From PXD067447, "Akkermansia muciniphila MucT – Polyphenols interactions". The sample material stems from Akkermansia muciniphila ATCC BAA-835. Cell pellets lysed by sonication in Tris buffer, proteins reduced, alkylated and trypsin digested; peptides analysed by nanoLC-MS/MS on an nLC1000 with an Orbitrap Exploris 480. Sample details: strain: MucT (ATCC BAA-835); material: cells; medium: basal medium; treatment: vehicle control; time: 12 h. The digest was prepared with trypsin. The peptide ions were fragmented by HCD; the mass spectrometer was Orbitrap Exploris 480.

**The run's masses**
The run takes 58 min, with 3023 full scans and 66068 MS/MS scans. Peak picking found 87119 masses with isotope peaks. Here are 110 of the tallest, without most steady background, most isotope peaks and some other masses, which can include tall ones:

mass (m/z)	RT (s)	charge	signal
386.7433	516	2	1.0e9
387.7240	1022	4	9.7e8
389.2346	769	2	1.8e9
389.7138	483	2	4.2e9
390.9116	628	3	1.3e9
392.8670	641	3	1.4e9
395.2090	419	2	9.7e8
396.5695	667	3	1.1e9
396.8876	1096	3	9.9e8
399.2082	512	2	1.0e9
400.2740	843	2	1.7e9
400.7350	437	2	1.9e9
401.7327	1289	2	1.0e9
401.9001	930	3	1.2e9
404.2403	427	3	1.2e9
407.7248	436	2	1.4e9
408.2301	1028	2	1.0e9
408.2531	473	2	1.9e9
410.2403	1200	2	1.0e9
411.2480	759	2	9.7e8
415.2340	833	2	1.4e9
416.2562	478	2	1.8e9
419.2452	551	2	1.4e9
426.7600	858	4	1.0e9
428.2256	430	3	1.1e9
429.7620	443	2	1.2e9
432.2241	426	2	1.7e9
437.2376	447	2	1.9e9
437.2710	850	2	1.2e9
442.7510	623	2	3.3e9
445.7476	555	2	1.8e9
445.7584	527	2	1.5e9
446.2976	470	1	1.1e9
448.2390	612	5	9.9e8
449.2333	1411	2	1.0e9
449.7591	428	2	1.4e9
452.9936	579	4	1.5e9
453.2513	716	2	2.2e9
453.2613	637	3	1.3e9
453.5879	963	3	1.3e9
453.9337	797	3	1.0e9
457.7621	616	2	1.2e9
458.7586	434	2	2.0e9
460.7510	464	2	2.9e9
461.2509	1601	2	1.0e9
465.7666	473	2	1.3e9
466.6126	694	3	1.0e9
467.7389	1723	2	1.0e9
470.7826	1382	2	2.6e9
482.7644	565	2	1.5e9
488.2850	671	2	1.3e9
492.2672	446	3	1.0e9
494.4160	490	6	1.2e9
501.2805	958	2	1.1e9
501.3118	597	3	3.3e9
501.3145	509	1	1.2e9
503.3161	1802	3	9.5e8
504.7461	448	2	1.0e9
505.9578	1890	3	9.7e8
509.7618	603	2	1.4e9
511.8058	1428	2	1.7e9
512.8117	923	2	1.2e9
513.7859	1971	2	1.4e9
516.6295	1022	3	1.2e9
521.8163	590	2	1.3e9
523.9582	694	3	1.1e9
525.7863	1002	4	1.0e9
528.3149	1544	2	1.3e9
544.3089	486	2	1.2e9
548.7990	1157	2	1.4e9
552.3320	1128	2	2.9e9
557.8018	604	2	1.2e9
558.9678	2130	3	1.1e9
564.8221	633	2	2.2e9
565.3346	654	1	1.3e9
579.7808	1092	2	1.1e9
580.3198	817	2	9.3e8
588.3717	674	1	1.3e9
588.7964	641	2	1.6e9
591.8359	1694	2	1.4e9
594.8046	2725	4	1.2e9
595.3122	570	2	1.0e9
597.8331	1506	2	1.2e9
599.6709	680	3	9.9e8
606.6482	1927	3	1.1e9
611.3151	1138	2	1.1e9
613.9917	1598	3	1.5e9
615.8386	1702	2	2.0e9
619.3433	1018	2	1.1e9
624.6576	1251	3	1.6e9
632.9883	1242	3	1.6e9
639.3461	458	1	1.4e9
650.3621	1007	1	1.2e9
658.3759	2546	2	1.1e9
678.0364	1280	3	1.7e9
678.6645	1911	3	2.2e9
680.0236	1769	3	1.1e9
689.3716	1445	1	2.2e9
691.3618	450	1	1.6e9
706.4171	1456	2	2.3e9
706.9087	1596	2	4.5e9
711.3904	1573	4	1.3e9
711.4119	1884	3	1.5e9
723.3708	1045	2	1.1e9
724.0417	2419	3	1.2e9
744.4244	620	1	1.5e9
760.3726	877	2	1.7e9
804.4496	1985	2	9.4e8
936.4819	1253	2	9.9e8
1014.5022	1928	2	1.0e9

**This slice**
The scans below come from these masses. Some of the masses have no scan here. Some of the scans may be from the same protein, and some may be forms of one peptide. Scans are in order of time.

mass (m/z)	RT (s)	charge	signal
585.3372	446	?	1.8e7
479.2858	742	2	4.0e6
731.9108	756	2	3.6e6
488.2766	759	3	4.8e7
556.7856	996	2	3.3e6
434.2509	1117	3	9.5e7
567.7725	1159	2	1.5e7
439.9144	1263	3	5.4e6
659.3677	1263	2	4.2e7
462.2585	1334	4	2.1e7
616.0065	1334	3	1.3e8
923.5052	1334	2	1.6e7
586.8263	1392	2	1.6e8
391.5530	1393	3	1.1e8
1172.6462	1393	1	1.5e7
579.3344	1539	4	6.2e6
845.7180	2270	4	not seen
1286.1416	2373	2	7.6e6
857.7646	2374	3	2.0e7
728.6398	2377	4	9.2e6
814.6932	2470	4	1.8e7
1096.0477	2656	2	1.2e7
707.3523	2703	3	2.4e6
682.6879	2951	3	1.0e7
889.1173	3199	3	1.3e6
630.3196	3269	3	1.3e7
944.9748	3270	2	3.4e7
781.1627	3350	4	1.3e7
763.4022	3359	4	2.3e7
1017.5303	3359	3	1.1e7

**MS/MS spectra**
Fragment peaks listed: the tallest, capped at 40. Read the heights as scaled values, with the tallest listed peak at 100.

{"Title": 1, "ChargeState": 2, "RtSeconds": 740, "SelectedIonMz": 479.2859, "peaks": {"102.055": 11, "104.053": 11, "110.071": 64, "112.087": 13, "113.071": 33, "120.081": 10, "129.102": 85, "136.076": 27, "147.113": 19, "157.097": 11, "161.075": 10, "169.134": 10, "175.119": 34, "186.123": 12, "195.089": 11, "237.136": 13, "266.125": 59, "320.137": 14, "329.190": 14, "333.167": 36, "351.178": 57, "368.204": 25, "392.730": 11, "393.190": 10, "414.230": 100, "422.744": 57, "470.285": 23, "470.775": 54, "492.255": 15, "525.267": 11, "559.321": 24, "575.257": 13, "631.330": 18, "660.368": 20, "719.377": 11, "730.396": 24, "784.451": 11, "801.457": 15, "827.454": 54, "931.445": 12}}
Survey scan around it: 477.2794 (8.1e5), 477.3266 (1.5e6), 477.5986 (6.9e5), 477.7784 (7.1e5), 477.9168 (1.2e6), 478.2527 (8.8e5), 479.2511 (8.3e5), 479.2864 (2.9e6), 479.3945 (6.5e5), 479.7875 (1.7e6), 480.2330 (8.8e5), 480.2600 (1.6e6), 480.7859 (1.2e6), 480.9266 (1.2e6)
Peaks accounted for: y1 at 175.119, y3 at 329.190, y4 at 492.255, y7++ at 422.744, y5-NH3 at 631.330, y6-NH3 at 730.396, y7-NH3 at 827.454, y7-NH3++ at 414.230, parent-H2O++ at 470.285, parent-NH3++ at 470.775, immonium R-NH3 at 112.087, immonium Y at 136.076
Suggested sequence: IPVRYGPR, probability 99%
Protein: UDP-glucose 4-epimerase (Amuc_1125, B2UR66)

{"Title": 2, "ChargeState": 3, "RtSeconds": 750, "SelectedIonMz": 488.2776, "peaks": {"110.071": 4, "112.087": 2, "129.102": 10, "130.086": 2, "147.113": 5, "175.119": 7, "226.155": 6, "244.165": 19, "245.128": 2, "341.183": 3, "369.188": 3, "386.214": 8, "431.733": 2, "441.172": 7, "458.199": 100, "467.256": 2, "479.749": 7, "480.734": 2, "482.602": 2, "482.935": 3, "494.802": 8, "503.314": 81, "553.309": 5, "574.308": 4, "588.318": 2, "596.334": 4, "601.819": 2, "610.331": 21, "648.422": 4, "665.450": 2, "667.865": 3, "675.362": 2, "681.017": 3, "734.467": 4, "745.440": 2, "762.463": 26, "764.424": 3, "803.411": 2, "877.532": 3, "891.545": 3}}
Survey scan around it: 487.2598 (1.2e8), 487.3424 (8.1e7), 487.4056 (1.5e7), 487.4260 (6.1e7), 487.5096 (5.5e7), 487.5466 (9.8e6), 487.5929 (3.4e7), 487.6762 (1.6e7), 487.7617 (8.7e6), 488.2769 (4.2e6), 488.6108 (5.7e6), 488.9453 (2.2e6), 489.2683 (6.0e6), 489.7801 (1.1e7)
Peaks accounted for: y1 at 147.113, y2 at 244.165, y9++ at 503.314, b4 at 458.199, b10++ at 553.309, b11++ at 610.331, y1-H2O at 129.102, y1-NH3 at 130.086, y2-H2O at 226.155, y3-NH3 at 341.183, y8-NH3 at 891.545, y9-NH3++ at 494.802, b4-NH3 at 441.172, b11-NH3++ at 601.819, parent-NH3+++ at 482.602, int(PPRLIA) at 648.422, immonium R-NH3 at 112.087, parent-NH3+++ isotope at 482.935
Suggested sequence: REGDPPRLIANPK, probability 90%
Protein: UDP-glucose 4-epimerase (Amuc_1125, B2UR66)

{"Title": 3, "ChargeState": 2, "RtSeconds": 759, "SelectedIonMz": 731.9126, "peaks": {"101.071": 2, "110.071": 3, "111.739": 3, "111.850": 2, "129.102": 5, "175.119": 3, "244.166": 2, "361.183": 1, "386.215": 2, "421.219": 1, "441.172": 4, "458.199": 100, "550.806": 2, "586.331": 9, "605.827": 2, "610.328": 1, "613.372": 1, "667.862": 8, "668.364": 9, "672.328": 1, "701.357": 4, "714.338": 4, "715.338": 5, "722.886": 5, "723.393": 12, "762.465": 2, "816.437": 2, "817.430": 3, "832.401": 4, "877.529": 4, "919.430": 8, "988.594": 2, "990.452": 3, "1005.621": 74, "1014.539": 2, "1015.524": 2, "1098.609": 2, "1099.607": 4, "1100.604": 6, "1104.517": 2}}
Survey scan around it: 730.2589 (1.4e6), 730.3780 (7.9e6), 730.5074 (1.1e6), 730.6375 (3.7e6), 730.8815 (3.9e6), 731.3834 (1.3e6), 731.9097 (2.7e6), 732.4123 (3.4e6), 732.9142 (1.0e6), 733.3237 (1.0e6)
Same neutral mass as scan 2, in a different charge state and at about the same time. Recurring here: that scan's b4, b11++ and y2.
Peaks accounted for: y2 at 244.166, y9 at 1005.621, b4 at 458.199, b11++ at 610.328, y1-H2O at 129.102, y9-NH3 at 988.594, b4-NH3 at 441.172, parent-NH3++ at 723.393
Suggested sequence: REGDPPRLIANPK, probability 60%
Protein: UDP-glucose 4-epimerase (Amuc_1125, B2UR66), if the peptide is right

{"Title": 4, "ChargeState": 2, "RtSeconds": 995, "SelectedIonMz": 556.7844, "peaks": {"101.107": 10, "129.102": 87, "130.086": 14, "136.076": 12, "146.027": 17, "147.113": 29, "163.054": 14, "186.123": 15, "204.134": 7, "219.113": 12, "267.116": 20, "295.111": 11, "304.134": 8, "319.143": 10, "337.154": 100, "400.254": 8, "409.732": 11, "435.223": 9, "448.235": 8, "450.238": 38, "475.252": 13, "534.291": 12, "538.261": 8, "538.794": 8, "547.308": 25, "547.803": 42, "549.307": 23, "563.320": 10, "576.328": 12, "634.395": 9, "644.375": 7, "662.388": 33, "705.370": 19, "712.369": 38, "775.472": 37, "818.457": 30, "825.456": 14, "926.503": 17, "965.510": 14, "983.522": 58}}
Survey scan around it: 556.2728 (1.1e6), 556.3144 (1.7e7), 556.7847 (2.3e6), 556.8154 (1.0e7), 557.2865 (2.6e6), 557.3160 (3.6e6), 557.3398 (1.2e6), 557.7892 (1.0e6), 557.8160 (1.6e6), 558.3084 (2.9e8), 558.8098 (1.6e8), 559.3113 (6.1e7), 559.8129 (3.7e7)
Peaks accounted for: y3 at 448.235, y4 at 576.328, y5 at 705.370, y6 at 818.457, y6++ at 409.732, y7++ at 475.252, b2 at 295.111, a2 at 267.116, immonium K at 101.107, immonium Y at 136.076
Suggested sequence: YMLEKVC(+71.04)R, probability 70%
Protein: UDP-glucose 4-epimerase (Amuc_1125, B2UR66), if the peptide is right

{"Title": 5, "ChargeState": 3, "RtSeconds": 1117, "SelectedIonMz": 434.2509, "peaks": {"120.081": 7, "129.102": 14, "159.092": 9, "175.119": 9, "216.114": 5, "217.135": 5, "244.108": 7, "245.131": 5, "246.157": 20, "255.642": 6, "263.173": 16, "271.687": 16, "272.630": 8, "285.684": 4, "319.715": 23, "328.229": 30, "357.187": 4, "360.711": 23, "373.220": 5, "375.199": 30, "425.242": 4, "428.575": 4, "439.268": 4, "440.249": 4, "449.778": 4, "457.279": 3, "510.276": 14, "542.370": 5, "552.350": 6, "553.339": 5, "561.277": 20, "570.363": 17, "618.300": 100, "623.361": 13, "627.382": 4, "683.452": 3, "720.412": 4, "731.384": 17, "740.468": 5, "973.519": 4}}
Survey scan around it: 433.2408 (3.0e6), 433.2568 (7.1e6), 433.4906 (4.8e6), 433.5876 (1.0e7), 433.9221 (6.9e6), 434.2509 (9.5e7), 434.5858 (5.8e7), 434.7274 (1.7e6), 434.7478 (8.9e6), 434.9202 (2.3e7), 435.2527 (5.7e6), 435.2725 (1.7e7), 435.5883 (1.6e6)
Peaks accounted for: y1 at 175.119, y2 at 246.157, y3 at 375.199, y4 at 561.277, y5 at 618.300, y6 at 731.384, y8 at 973.519, b4 at 457.279, b5 at 570.363, b5++ at 285.684, b6 at 683.452, b7 at 740.468, y3-H2O at 357.187, y4-NH3++ at 272.630, b4-H2O at 439.268, b4-NH3 at 440.249, b5-H2O at 552.350, b5-NH3 at 553.339, a5 at 542.370, parent-NH3+++ at 428.575, int(GW-CO) at 216.114, int(GW) at 244.108, immonium W at 159.092
Suggested sequence: KAKEILGWEAR, probability 99%
Protein: UDP-glucose 4-epimerase (Amuc_1125, B2UR66)

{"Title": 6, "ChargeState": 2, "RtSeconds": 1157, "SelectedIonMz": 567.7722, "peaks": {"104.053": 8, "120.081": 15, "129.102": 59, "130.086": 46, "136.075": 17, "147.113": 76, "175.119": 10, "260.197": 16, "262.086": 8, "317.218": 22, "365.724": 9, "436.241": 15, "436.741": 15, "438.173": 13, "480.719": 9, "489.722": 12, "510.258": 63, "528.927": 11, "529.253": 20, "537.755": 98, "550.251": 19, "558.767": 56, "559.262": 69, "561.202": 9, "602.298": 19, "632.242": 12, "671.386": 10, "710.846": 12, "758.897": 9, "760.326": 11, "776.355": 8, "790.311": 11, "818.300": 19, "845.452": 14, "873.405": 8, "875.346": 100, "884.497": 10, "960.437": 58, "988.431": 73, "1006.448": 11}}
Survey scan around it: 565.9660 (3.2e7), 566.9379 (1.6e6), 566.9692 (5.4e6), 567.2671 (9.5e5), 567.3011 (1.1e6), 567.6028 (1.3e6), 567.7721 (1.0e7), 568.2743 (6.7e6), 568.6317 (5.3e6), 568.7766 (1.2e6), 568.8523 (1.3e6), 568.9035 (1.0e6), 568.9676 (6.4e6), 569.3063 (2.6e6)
Peaks accounted for: y1 at 147.113, y2 at 260.197, y3 at 317.218, y6++ at 365.724, y8++ at 510.258, b4 at 561.202, b5 at 632.242, b7 at 875.346, b7++ at 438.173, b8 at 988.431, y1-H2O at 129.102, y1-NH3 at 130.086, a2 at 262.086, a8 at 960.437, parent-H2O++ at 558.767, parent-NH3++ at 559.262, int(DRAW) at 529.253
Suggested sequence: DC(+71.04)DRAWGLK, probability 75%
Protein: UDP-glucose 4-epimerase (Amuc_1125, B2UR66), if the peptide is right

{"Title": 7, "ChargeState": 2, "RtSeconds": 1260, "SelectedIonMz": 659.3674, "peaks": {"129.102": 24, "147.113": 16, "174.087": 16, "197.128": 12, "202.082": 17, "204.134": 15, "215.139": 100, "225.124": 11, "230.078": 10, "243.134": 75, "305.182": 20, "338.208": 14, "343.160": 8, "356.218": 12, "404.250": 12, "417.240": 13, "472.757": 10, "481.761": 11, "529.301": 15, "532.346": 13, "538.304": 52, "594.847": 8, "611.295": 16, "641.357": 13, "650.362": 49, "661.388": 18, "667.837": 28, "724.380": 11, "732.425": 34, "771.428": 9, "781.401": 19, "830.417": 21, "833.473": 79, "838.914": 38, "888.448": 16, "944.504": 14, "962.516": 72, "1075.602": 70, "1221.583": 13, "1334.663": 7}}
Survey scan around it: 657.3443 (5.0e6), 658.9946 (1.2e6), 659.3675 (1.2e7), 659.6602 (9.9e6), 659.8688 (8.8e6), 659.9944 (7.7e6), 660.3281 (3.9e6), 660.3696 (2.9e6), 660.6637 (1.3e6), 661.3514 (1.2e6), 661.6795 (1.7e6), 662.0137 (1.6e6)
Peaks accounted for: y1 at 147.113, y2 at 204.134, y3 at 305.182, y4 at 404.250, y5 at 532.346, y6 at 661.388, y7 at 732.425, y8 at 833.473, y8++ at 417.240, y9 at 962.516, y9++ at 481.761, y10 at 1075.602, y10++ at 538.304, y11++ at 594.847, b2 at 243.134, b3 at 356.218, y1-H2O at 129.102, y9-H2O at 944.504, y9-H2O++ at 472.757, y10-H2O++ at 529.301, b2-H2O at 225.124, b3-H2O at 338.208, a2 at 215.139, parent-H2O++ at 650.362
Suggested sequence: EILETAEKVTGK, probability 99%
Protein: UDP-glucose 4-epimerase (Amuc_1125, B2UR66)

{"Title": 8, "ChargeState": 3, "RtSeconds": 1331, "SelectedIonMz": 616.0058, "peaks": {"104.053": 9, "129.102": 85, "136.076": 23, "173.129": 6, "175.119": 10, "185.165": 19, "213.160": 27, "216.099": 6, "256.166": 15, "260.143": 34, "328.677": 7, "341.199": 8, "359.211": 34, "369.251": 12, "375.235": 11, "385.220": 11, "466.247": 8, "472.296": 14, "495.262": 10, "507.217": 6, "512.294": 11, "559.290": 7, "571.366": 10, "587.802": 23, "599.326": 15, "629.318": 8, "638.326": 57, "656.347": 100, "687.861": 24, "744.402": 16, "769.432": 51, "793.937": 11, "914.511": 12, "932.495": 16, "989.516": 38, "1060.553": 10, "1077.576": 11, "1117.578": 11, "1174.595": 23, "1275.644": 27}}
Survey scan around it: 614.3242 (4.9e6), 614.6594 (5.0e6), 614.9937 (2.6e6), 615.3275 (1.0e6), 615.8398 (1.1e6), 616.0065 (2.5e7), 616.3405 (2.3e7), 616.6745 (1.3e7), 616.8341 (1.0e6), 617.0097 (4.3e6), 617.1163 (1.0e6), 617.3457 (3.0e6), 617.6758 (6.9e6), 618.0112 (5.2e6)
Peaks accounted for: y1 at 175.119, y3 at 375.235, y4 at 512.294, y5 at 599.326, y6 at 656.347, y6++ at 328.677, y7 at 769.432, y7++ at 385.220, y8 at 932.495, y9 at 989.516, y9++ at 495.262, y10 at 1060.553, y11 at 1117.578, y11++ at 559.290, y12 at 1174.595, y12++ at 587.802, y13 at 1275.644, y13++ at 638.326, y14++ at 687.861, y15++ at 744.402, y16++ at 793.937, b2 at 260.143, b3 at 359.211, b4 at 472.296, b5 at 571.366, b10 at 914.511, b11 at 1077.576, y13-H2O++ at 629.318, b3-H2O at 341.199, int(VL-CO) at 185.165, int(VL) at 213.160, int(TGG) at 216.099, immonium M at 104.053, immonium Y at 136.076
Suggested sequence: MKVLVTGGAGYIGSHTVR, probability 99%
Protein: UDP-glucose 4-epimerase (Amuc_1125, B2UR66)

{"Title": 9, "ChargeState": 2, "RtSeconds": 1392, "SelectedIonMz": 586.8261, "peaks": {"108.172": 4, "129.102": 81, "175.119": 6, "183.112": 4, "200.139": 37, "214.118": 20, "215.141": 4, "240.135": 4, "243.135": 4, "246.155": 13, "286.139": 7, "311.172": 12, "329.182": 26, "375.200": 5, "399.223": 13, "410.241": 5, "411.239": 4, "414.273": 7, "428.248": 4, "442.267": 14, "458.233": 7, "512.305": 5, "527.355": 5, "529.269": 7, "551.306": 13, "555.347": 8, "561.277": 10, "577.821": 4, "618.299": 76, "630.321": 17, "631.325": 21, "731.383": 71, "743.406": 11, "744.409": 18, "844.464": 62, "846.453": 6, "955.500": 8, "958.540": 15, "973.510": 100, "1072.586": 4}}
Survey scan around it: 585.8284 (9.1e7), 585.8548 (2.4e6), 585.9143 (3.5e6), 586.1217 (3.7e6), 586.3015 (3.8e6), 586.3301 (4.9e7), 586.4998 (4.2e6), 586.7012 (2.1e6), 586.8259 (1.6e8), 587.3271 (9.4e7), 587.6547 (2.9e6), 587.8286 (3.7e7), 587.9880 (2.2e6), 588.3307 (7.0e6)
Compared with scan 5, this peptide measures about 128.09 Da lighter. Shared peaks include that scan's y1, y2, y3, y4, y5, y6 and y8. Shifted by that mass: scan 5's b4 to 329.182 (b3 here), b5 to 442.267 (b4 here), b6 to 555.347 (b5 here).
Peaks accounted for: y1 at 175.119, y2 at 246.155, y3 at 375.200, y4 at 561.277, y5 at 618.299, y6 at 731.383, y7 at 844.464, y8 at 973.510, y9++ at 551.306, b2 at 200.139, b3 at 329.182, b4 at 442.267, b5 at 555.347, y8-H2O at 955.500, b2-NH3 at 183.112, b3-H2O at 311.172, a4 at 414.273, a5 at 527.355, parent-H2O++ at 577.821, int(EI-CO) at 215.141, int(EI) at 243.135
Suggested sequence: AKEILGWEAR, probability 99%
Protein: UDP-glucose 4-epimerase (Amuc_1125, B2UR66)
Probably co-isolated: VNLTITAGPER (2+, m/z 585.83): b2 at 214.118, b4 at 428.248, y4 at 458.233, y5 at 529.269, y6 at 630.321, y7 at 743.406

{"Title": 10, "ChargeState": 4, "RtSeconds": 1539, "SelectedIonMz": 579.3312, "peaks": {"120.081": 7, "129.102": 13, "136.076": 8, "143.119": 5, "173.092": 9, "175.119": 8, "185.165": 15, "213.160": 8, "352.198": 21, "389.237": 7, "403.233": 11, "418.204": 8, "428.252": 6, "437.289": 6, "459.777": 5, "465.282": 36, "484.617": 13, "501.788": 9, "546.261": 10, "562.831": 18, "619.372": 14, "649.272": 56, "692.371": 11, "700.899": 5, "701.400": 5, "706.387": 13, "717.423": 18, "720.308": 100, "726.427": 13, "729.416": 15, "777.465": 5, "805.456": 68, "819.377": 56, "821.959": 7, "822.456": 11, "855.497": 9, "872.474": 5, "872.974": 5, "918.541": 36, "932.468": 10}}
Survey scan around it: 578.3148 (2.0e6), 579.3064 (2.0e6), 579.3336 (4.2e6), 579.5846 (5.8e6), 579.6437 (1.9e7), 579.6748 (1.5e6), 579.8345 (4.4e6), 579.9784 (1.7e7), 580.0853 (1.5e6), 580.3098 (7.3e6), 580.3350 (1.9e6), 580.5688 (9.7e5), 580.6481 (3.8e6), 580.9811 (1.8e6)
Against scan 8, this peptide measures about 468.30 Da heavier. Shifted by that mass, divided by the ion's charge: that scan's y6++ to 562.831 (y10++ here), y7++ to 619.372 (y11++ here), y9++ to 729.416 (y13++ here), y12++ to 821.959 (y16++ here), y13++ to 872.474 (y17++ here).
Peaks accounted for: y10++ at 562.831, y11++ at 619.372, y12++ at 700.899, y13++ at 729.416, y16++ at 821.959, y17++ at 872.474, y1-H2O at 129.102, immonium Y at 136.076, y12++ isotope at 701.400, y16++ isotope at 822.456, y17++ isotope at 872.974
Suggested sequence: MKVLVTGGAGYIGSHTVRQLVK, probability 90%
Protein: UDP-glucose 4-epimerase (Amuc_1125, B2UR66)
Probably co-isolated: ITHIPSGVIVACQNER (3+, m/z 579.64): y1 at 175.119, b3 at 352.198, y3 at 418.204, b4 at 465.282, y4 at 546.261, y5 at 649.272, b7 at 706.387, y6 at 720.308, b8 at 805.456, y7 at 819.377, b9 at 918.541, y8 at 932.468

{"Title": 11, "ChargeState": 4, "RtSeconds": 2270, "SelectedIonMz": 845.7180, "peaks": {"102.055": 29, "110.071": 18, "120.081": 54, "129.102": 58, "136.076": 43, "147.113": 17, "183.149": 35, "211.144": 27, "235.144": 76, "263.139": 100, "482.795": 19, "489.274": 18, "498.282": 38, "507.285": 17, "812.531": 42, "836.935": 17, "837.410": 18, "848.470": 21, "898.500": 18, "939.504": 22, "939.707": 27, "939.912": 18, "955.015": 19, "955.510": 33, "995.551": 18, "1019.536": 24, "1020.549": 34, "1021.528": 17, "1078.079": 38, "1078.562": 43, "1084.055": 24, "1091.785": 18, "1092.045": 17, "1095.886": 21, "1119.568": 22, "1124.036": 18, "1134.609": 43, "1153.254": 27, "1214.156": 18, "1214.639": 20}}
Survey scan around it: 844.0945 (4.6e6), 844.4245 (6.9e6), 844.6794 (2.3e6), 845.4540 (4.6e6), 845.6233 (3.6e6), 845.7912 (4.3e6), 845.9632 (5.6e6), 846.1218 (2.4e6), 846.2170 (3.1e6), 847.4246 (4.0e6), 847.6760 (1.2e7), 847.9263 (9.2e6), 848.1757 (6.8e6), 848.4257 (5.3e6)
Peaks accounted for: y1 at 147.113, y7 at 812.531, y16++ at 848.470, y19++ at 1020.549, y20++ at 1078.079, y21++ at 1134.609, b10++ at 507.285, b19++ at 1021.528, b31+++ at 1078.562, y1-H2O at 129.102, y18-NH3++ at 955.015, b10-H2O at 995.551, b10-H2O++ at 498.282, immonium E at 102.055, immonium H at 110.071, immonium Y at 136.076, y18-NH3++ isotope at 955.510
Suggested sequence: QLVKTGADVTVLDNMVYGHAGALVDPEVKLVK, probability 90%
Protein: UDP-glucose 4-epimerase (Amuc_1125, B2UR66)

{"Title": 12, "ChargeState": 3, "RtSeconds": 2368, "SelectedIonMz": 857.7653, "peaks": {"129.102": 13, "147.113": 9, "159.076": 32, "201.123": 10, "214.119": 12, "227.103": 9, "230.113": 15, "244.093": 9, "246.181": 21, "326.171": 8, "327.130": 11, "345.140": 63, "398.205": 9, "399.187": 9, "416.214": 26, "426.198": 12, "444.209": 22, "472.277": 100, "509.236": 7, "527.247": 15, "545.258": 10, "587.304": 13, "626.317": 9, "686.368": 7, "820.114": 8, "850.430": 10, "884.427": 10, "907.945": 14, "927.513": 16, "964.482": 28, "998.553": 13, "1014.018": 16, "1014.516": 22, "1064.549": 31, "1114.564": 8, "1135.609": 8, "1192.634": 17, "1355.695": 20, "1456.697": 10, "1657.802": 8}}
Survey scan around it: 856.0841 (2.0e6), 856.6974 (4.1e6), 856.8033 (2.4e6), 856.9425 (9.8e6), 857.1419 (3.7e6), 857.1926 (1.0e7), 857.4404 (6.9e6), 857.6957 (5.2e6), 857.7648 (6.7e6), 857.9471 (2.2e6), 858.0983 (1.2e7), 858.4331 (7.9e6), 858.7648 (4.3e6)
Peaks accounted for: y1 at 147.113, y2 at 246.181, y4 at 472.277, y5 at 587.304, y6 at 686.368, y9 at 927.513, y10 at 998.553, y11 at 1135.609, y12 at 1192.634, y13 at 1355.695, y16++ at 850.430, y17++ at 907.945, y18++ at 964.482, y19++ at 1014.018, y20++ at 1064.549, b2 at 159.076, b3 at 230.113, b4 at 345.140, b5 at 444.209, b6 at 545.258, y1-H2O at 129.102, b4-H2O at 327.130, b5-H2O at 426.198, b6-H2O at 527.247, b7-H2O at 626.317, a5 at 416.214, int(VT) at 201.123, int(PE) at 227.103, int(GAD) at 244.093, int(PEV) at 326.171, y19++ isotope at 1014.516
Suggested sequence: TGADVTVLDNMVYGHAGALVDPEVK, probability 99%
Protein: UDP-glucose 4-epimerase (Amuc_1125, B2UR66)

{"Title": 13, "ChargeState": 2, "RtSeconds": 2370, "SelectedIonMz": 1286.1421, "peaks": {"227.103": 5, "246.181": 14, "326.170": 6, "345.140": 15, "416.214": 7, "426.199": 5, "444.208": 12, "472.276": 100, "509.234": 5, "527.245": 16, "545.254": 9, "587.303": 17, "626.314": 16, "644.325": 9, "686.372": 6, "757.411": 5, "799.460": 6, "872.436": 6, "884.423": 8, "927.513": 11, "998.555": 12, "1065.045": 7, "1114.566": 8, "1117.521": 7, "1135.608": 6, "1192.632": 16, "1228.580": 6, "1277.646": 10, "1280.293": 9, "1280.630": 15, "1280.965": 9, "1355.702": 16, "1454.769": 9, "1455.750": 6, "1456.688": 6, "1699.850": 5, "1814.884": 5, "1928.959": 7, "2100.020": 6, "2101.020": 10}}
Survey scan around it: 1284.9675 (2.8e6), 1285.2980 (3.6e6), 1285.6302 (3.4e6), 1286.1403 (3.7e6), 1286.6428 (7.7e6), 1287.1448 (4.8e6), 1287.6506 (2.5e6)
The same neutral mass as scan 12, in a different charge state and at about the same time. Shared peaks include that scan's y4, y5, y6, y9, y10, y11, y12 and y13.
Peaks accounted for: y2 at 246.181, y4 at 472.276, y5 at 587.303, y6 at 686.372, y7 at 799.460, y9 at 927.513, y10 at 998.555, y11 at 1135.608, y12 at 1192.632, y13 at 1355.702, y14 at 1454.769, y16 at 1699.850, y17 at 1814.884, b4 at 345.140, b5 at 444.208, b6 at 545.254, b7 at 644.325, b8 at 757.411, b9 at 872.436, b11 at 1117.521, b21 at 2100.020, b5-H2O at 426.199, b6-H2O at 527.245, b7-H2O at 626.314, a5 at 416.214, int(PE) at 227.103, int(PEV) at 326.170, b21 isotope at 2101.020
Suggested sequence: TGADVTVLDNMVYGHAGALVDPEVK, probability 99%
Protein: UDP-glucose 4-epimerase (Amuc_1125, B2UR66)

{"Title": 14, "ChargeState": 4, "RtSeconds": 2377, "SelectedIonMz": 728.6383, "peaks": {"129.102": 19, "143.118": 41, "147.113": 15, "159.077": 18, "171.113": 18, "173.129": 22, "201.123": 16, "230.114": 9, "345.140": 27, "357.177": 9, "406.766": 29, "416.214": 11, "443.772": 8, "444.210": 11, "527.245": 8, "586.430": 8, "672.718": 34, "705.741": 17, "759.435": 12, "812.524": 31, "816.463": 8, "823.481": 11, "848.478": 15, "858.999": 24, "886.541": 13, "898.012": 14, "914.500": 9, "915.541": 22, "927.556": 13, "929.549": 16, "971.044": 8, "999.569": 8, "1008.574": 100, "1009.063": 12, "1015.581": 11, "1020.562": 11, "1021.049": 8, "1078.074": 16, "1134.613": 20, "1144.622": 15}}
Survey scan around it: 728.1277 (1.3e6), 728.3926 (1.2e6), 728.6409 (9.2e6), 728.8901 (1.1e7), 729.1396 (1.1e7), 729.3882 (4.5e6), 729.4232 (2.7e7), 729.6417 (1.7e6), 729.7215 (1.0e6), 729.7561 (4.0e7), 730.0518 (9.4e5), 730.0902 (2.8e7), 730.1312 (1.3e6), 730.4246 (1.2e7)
Relative to scan 12, the neutral mass is about 340.25 Da heavier. Recurring here: scan 12's b2, b3, b4, b5 and y1. Shifted by that mass, divided by the ion's charge: that scan's y2 to 586.430 (y5 here), y4 to 812.524 (y7 here), y5 to 927.556 (y8 here), y16++ to 1020.562 (y19++ here), y17++ to 1078.074 (y20++ here).
Peaks accounted for: y1 at 147.113, y5 at 586.430, y7 at 812.524, y7++ at 406.766, y8 at 927.556, y16++ at 848.478, y17++ at 898.012, y19++ at 1020.562, y20++ at 1078.074, y21++ at 1134.613, b2 at 159.077, b3 at 230.114, b4 at 345.140, b5 at 444.210, y1-H2O at 129.102, b6-H2O at 527.245, a5 at 416.214
Suggested sequence: TGADVTVLDNMVYGHAGALVDPEVKLVK, probability 90%
Protein: UDP-glucose 4-epimerase (Amuc_1125, B2UR66)
Probably co-isolated: AVGEIAKFLIEEGQDKVLVK (3+, m/z 729.42): b2 at 171.113, b4 at 357.177, b8 at 816.463, y8 at 886.541, b9 at 929.549, y9 at 1015.581, y10 at 1144.622

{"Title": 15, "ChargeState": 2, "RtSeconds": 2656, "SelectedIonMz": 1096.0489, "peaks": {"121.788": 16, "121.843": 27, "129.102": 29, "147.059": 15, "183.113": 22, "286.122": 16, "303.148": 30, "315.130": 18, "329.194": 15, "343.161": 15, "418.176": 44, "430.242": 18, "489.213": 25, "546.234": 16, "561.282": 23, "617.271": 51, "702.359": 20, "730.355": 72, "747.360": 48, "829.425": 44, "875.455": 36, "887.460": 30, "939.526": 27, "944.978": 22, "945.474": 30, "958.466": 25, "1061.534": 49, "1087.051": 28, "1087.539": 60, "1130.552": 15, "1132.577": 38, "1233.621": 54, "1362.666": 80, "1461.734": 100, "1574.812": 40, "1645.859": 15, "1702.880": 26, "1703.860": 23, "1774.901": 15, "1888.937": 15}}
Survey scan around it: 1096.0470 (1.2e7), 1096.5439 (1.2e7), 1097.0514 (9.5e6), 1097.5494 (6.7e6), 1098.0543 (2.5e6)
Peaks accounted for: y3 at 329.194, y4 at 430.242, y5 at 561.282, y6 at 747.360, y7 at 875.455, y8 at 1061.534, y9 at 1132.577, y10 at 1233.621, y11 at 1362.666, y12 at 1461.734, y13 at 1574.812, y14 at 1645.859, y15 at 1702.880, y16++ at 887.460, y17 at 1888.937, y17++ at 944.978, b2 at 303.148, b3 at 418.176, b4 at 489.213, b5 at 546.234, b6 at 617.271, b7 at 730.355, b8 at 829.425, b9 at 958.466, b11 at 1130.552, b2-NH3 at 286.122, a1 at 147.059, a7 at 702.359, parent-NH3++ at 1087.539, int(DAGA) at 315.130, y17++ isotope at 945.474
Suggested sequence: C(+71.04)KDAGAIVETAWKWMTGPR, probability 65%
Protein: UDP-glucose 4-epimerase (Amuc_1125, B2UR66), if the peptide is right

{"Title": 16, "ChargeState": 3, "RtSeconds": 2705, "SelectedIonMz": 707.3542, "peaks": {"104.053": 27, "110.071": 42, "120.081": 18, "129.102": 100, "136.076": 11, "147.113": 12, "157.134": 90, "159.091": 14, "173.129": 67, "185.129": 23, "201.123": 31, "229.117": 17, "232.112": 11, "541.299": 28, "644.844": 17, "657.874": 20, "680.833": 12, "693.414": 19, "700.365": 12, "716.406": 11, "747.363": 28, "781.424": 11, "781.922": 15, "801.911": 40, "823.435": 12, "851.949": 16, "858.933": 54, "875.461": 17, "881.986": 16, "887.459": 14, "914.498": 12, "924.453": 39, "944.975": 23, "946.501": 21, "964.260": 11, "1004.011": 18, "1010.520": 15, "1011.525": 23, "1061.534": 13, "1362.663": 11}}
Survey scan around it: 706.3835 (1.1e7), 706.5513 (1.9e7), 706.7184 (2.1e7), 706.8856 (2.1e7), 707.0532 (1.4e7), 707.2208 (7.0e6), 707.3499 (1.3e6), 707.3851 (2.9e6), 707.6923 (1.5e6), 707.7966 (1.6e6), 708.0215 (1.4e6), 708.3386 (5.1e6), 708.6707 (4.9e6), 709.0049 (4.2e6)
Peaks accounted for: y6 at 747.363, y7 at 875.461, y8 at 1061.534, y11 at 1362.663, y14++ at 823.435, y15++ at 851.949, y16++ at 887.459, y17++ at 944.975, b2 at 232.112, immonium M at 104.053, immonium W at 159.091
Suggested sequence: CKDAGAIVETAWKWMTGPR, probability 90%
Protein: UDP-glucose 4-epimerase (Amuc_1125, B2UR66)

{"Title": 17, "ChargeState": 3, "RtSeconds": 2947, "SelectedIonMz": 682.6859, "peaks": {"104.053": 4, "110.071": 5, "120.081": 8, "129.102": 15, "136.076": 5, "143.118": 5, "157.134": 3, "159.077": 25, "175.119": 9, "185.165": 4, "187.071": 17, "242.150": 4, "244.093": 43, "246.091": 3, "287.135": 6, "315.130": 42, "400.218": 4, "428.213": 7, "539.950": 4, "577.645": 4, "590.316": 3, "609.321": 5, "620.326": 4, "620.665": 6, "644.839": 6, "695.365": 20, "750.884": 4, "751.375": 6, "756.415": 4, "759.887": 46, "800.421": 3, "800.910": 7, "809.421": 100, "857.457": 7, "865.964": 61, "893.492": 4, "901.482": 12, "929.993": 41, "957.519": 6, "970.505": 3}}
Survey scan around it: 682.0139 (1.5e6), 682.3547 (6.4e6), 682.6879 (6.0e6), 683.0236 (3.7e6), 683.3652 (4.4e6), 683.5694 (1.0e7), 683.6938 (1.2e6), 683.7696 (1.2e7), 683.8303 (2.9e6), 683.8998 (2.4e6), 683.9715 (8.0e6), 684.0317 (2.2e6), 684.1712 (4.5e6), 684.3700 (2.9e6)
Peaks accounted for: y1 at 175.119, y9++ at 609.321, y10++ at 644.839, y11++ at 695.365, y12++ at 759.887, y13++ at 809.421, y14++ at 865.964, y15++ at 901.482, y16++ at 929.993, y16+++ at 620.326, b2 at 187.071, b3 at 244.093, b4 at 315.130, b5 at 428.213, y12-H2O++ at 750.884, y12-NH3++ at 751.375, y13-H2O++ at 800.421, y13-NH3++ at 800.910, y14-NH3++ at 857.457, a2 at 159.077, a4 at 287.135, a5 at 400.218, int(GAI) at 242.150, immonium M at 104.053, y16+++ isotope at 620.665
Suggested sequence: DAGAIVETAWKWMTGPRR selected as M+1, probability 99%
Protein: UDP-glucose 4-epimerase (Amuc_1125, B2UR66)

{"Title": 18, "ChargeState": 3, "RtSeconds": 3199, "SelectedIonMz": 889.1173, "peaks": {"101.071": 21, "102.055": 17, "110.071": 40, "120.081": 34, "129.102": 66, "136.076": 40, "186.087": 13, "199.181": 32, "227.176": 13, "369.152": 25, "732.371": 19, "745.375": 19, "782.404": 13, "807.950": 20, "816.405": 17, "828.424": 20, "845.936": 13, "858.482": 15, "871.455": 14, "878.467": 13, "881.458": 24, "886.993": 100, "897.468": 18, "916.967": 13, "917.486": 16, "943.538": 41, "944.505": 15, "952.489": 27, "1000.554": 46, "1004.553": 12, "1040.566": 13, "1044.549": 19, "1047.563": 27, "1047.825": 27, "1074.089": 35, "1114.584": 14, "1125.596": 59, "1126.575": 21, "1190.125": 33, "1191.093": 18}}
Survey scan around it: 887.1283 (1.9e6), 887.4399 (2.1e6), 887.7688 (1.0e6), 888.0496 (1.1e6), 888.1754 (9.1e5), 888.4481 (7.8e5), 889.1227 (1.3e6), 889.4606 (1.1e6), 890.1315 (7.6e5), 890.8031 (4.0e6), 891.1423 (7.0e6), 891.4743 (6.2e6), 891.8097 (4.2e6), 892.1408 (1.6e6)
Peaks accounted for: y15++ at 807.950, y16++ at 858.482, y17++ at 886.993, y18++ at 943.538, y19++ at 1000.554, y20++ at 1074.089, y21++ at 1125.596, y22++ at 1190.125, b3 at 186.087, y1-H2O at 129.102, immonium E at 102.055, immonium F at 120.081
Suggested sequence: GGATECFNLGTGLGLSVREILETAEK, probability 90%
Protein: UDP-glucose 4-epimerase (Amuc_1125, B2UR66)

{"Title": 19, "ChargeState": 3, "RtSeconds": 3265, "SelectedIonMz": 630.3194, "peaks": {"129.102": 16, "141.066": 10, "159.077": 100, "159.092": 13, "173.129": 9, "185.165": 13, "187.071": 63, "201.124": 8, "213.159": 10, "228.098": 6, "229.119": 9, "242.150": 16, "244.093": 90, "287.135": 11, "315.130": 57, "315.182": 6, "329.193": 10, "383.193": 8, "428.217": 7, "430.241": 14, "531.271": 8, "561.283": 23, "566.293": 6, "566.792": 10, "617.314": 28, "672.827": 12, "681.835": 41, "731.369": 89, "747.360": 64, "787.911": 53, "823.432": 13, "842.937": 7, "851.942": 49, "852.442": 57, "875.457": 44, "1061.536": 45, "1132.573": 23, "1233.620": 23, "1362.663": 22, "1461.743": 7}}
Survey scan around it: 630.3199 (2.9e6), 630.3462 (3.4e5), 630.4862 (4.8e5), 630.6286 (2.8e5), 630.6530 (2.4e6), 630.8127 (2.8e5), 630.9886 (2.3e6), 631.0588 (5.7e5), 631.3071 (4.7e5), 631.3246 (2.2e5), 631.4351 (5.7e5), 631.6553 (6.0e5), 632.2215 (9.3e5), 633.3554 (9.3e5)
Compared with scan 16, the neutral mass is about 231.10 Da lighter. The peaks in common include that scan's y6, y7, y8, y11, y14++ and y15++.
Peaks accounted for: y3 at 329.193, y4 at 430.241, y5 at 561.283, y6 at 747.360, y7 at 875.457, y8 at 1061.536, y8++ at 531.271, y9 at 1132.573, y9++ at 566.792, y10 at 1233.620, y10++ at 617.314, y11 at 1362.663, y11++ at 681.835, y12 at 1461.743, y12++ at 731.369, y13++ at 787.911, y14++ at 823.432, y15++ at 851.942, b2 at 187.071, b3 at 244.093, b4 at 315.130, b5 at 428.217, y11-H2O++ at 672.827, y15-H2O++ at 842.937, a2 at 159.077, a4 at 287.135, int(IV-CO) at 185.165, int(VE-CO) at 201.124, int(IV) at 213.159, int(VE) at 229.119, int(GAI) at 242.150, int(WK) at 315.182, immonium W at 159.092, y15++ isotope at 852.442
Suggested sequence: DAGAIVETAWKWMTGPR, probability 99%
Protein: UDP-glucose 4-epimerase (Amuc_1125, B2UR66)

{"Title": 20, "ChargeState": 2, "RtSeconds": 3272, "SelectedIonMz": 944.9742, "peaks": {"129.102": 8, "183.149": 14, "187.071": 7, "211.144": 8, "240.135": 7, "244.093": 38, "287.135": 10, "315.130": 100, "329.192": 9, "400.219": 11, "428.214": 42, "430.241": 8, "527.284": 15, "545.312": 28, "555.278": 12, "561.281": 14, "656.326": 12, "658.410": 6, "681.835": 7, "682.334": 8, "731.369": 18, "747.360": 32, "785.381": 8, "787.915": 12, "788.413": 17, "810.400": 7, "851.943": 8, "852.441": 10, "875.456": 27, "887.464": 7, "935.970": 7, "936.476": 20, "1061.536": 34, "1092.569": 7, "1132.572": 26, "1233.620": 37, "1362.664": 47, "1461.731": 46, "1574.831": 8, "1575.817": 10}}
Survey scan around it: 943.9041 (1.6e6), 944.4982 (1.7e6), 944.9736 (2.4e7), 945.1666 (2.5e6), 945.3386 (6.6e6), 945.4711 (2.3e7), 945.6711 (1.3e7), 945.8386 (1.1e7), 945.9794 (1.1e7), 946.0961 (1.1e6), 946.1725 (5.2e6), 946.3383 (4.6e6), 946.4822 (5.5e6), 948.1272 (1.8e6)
Same neutral mass as scan 19, at another charge and at about the same time. Recurring here: scan 19's y9, y10, y11, y11++, y12, y12++, y13++ and y15++.
Peaks accounted for: y3 at 329.192, y4 at 430.241, y5 at 561.281, y6 at 747.360, y7 at 875.456, y8 at 1061.536, y9 at 1132.572, y10 at 1233.620, y11 at 1362.664, y11++ at 681.835, y12 at 1461.731, y12++ at 731.369, y13++ at 787.915, y15++ at 851.943, y16++ at 887.464, b2 at 187.071, b3 at 244.093, b4 at 315.130, b5 at 428.214, b6 at 527.284, b7 at 656.326, b9-H2O at 810.400, a4 at 287.135, a5 at 400.219, parent-H2O++ at 935.970, y11++ isotope at 682.334, y13++ isotope at 788.413, y15++ isotope at 852.441
Suggested sequence: DAGAIVETAWKWMTGPR, probability 99%
Protein: UDP-glucose 4-epimerase (Amuc_1125, B2UR66)

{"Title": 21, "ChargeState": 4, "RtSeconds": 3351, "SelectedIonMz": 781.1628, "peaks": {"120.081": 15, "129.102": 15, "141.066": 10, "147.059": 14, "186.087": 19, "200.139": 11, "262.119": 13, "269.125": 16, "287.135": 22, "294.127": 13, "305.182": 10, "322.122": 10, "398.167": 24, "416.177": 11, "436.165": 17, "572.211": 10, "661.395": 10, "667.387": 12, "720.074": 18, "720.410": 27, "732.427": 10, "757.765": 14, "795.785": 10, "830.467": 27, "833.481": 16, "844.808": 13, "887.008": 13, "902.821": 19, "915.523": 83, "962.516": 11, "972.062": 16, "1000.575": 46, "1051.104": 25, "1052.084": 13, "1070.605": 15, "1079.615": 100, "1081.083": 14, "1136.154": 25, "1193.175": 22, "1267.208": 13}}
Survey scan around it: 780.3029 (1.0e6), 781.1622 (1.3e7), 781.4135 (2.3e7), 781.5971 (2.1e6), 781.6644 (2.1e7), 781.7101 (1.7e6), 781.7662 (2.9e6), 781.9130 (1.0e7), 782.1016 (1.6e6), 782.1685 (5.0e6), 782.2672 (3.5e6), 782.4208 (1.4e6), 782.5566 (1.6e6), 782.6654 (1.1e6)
Against scan 7, the neutral mass is about 1803.90 Da heavier. Recurring here: that scan's y3, y6, y7, y8 and y9.
Peaks accounted for: y3 at 305.182, y6 at 661.395, y7 at 732.427, y8 at 833.481, y9 at 962.516, y15++ at 830.467, y16++ at 887.008, y17++ at 915.523, y18++ at 972.062, y19++ at 1000.575, y19+++ at 667.387, y20++ at 1051.104, y21++ at 1079.615, y21+++ at 720.074, y22++ at 1136.154, y22+++ at 757.765, y23++ at 1193.175, y23+++ at 795.785, y24+++ at 844.808, y25+++ at 902.821, b3 at 186.087, b4 at 287.135, b5 at 416.177, y1-H2O at 129.102, y21-H2O++ at 1070.605, b4-H2O at 269.125, b5-H2O at 398.167, b6-H2O at 572.211, int(FN) at 262.119, int(C(+71.04)F-CO) at 294.127, int(C(+71.04)F) at 322.122, int(C(+71.04)FN) at 436.165, immonium F at 120.081, y21+++ isotope at 720.410
Suggested sequence: GGATEC(+71.04)FNLGTGLGLSVREILETAEKVTGK, probability 90%
Protein: UDP-glucose 4-epimerase (Amuc_1125, B2UR66)

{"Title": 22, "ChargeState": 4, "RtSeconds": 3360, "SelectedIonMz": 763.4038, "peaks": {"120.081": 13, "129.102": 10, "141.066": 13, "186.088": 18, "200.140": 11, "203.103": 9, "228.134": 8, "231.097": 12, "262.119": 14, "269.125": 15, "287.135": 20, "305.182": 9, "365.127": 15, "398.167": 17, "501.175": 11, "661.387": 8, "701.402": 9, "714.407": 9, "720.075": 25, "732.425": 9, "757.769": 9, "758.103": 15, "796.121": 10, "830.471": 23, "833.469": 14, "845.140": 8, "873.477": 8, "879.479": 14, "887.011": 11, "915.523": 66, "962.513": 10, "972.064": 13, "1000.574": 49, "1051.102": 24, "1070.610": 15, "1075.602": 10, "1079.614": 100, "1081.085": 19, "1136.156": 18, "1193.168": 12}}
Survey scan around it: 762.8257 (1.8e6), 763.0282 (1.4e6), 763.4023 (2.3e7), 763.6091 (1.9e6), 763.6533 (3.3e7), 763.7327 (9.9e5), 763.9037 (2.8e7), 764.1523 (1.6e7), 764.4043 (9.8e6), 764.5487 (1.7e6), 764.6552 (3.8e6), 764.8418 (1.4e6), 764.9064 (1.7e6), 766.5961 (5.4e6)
Against scan 21, this peptide measures about 71.04 Da lighter. The peaks in common include scan 21's y18++, y19++, y20++, y21++, y21+++, y22++, y22+++ and y23++.
Peaks accounted for: y3 at 305.182, y6 at 661.387, y7 at 732.425, y8 at 833.469, y9 at 962.513, y10 at 1075.602, y15++ at 830.471, y16++ at 887.011, y17++ at 915.523, y18++ at 972.064, y19++ at 1000.574, y20++ at 1051.102, y21++ at 1079.614, y21+++ at 720.075, y22++ at 1136.156, y22+++ at 757.769, y23++ at 1193.168, b3 at 186.088, b4 at 287.135, y1-H2O at 129.102, y7-H2O at 714.407, y21-H2O++ at 1070.610, b4-H2O at 269.125, b5-H2O at 398.167, b6-H2O at 501.175, int(NL-CO) at 200.140, int(TE-CO) at 203.103, int(NL) at 228.134, int(TE) at 231.097, int(FN) at 262.119, int(CFN) at 365.127, immonium F at 120.081, y22+++ isotope at 758.103
Suggested sequence: GGATECFNLGTGLGLSVREILETAEKVTGK, probability 99%
Protein: UDP-glucose 4-epimerase (Amuc_1125, B2UR66)

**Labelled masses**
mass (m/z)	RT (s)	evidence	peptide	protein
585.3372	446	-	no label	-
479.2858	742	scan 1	IPVRYGPR	UDP-glucose 4-epimerase (B2UR66)
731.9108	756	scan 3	REGDPPRLIANPK (uncertain)	UDP-glucose 4-epimerase (B2UR66), if the peptide is right
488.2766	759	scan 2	REGDPPRLIANPK	UDP-glucose 4-epimerase (B2UR66)
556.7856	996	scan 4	YMLEKVC(+71.04)R (uncertain)	UDP-glucose 4-epimerase (B2UR66), if the peptide is right
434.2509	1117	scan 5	KAKEILGWEAR	UDP-glucose 4-epimerase (B2UR66)
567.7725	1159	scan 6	DC(+71.04)DRAWGLK (uncertain)	UDP-glucose 4-epimerase (B2UR66), if the peptide is right
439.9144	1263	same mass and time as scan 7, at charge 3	EILETAEKVTGK	UDP-glucose 4-epimerase (B2UR66)
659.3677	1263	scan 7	EILETAEKVTGK	UDP-glucose 4-epimerase (B2UR66)
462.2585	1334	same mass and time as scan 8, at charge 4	MKVLVTGGAGYIGSHTVR	UDP-glucose 4-epimerase (B2UR66)
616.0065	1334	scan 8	MKVLVTGGAGYIGSHTVR	UDP-glucose 4-epimerase (B2UR66)
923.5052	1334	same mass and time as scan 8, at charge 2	MKVLVTGGAGYIGSHTVR	UDP-glucose 4-epimerase (B2UR66)
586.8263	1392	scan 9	AKEILGWEAR	UDP-glucose 4-epimerase (B2UR66)
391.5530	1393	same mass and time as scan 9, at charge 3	AKEILGWEAR	UDP-glucose 4-epimerase (B2UR66)
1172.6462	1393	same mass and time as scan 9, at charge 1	AKEILGWEAR	UDP-glucose 4-epimerase (B2UR66)
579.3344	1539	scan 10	MKVLVTGGAGYIGSHTVRQLVK	UDP-glucose 4-epimerase (B2UR66)
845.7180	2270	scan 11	QLVKTGADVTVLDNMVYGHAGALVDPEVKLVK	UDP-glucose 4-epimerase (B2UR66)
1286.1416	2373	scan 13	TGADVTVLDNMVYGHAGALVDPEVK	UDP-glucose 4-epimerase (B2UR66)
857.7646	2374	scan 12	TGADVTVLDNMVYGHAGALVDPEVK	UDP-glucose 4-epimerase (B2UR66)
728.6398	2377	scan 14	TGADVTVLDNMVYGHAGALVDPEVKLVK	UDP-glucose 4-epimerase (B2UR66)
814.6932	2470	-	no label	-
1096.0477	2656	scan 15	C(+71.04)KDAGAIVETAWKWMTGPR (uncertain)	UDP-glucose 4-epimerase (B2UR66), if the peptide is right
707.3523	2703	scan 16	CKDAGAIVETAWKWMTGPR	UDP-glucose 4-epimerase (B2UR66)
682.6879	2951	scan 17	DAGAIVETAWKWMTGPRR selected as M+1	UDP-glucose 4-epimerase (B2UR66)
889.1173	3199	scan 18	GGATECFNLGTGLGLSVREILETAEK	UDP-glucose 4-epimerase (B2UR66)
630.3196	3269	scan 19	DAGAIVETAWKWMTGPR	UDP-glucose 4-epimerase (B2UR66)
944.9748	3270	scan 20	DAGAIVETAWKWMTGPR	UDP-glucose 4-epimerase (B2UR66)
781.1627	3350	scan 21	GGATEC(+71.04)FNLGTGLGLSVREILETAEKVTGK	UDP-glucose 4-epimerase (B2UR66)
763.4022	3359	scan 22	GGATECFNLGTGLGLSVREILETAEKVTGK	UDP-glucose 4-epimerase (B2UR66)
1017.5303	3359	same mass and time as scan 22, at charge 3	GGATECFNLGTGLGLSVREILETAEKVTGK	UDP-glucose 4-epimerase (B2UR66)

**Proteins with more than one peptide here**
- Scans 1, 2, 5, 7, 8, 9, 10, 11, 12, 13, 14, 16, 17, 18, 19, 20, 21 and 22: 15 peptides of UDP-glucose 4-epimerase (Amuc_1125, B2UR66). These scans cover residues 1-50, 244-273 and 275-326 of its 329 residues. Scans 3, 4, 6 and 15 may belong here too.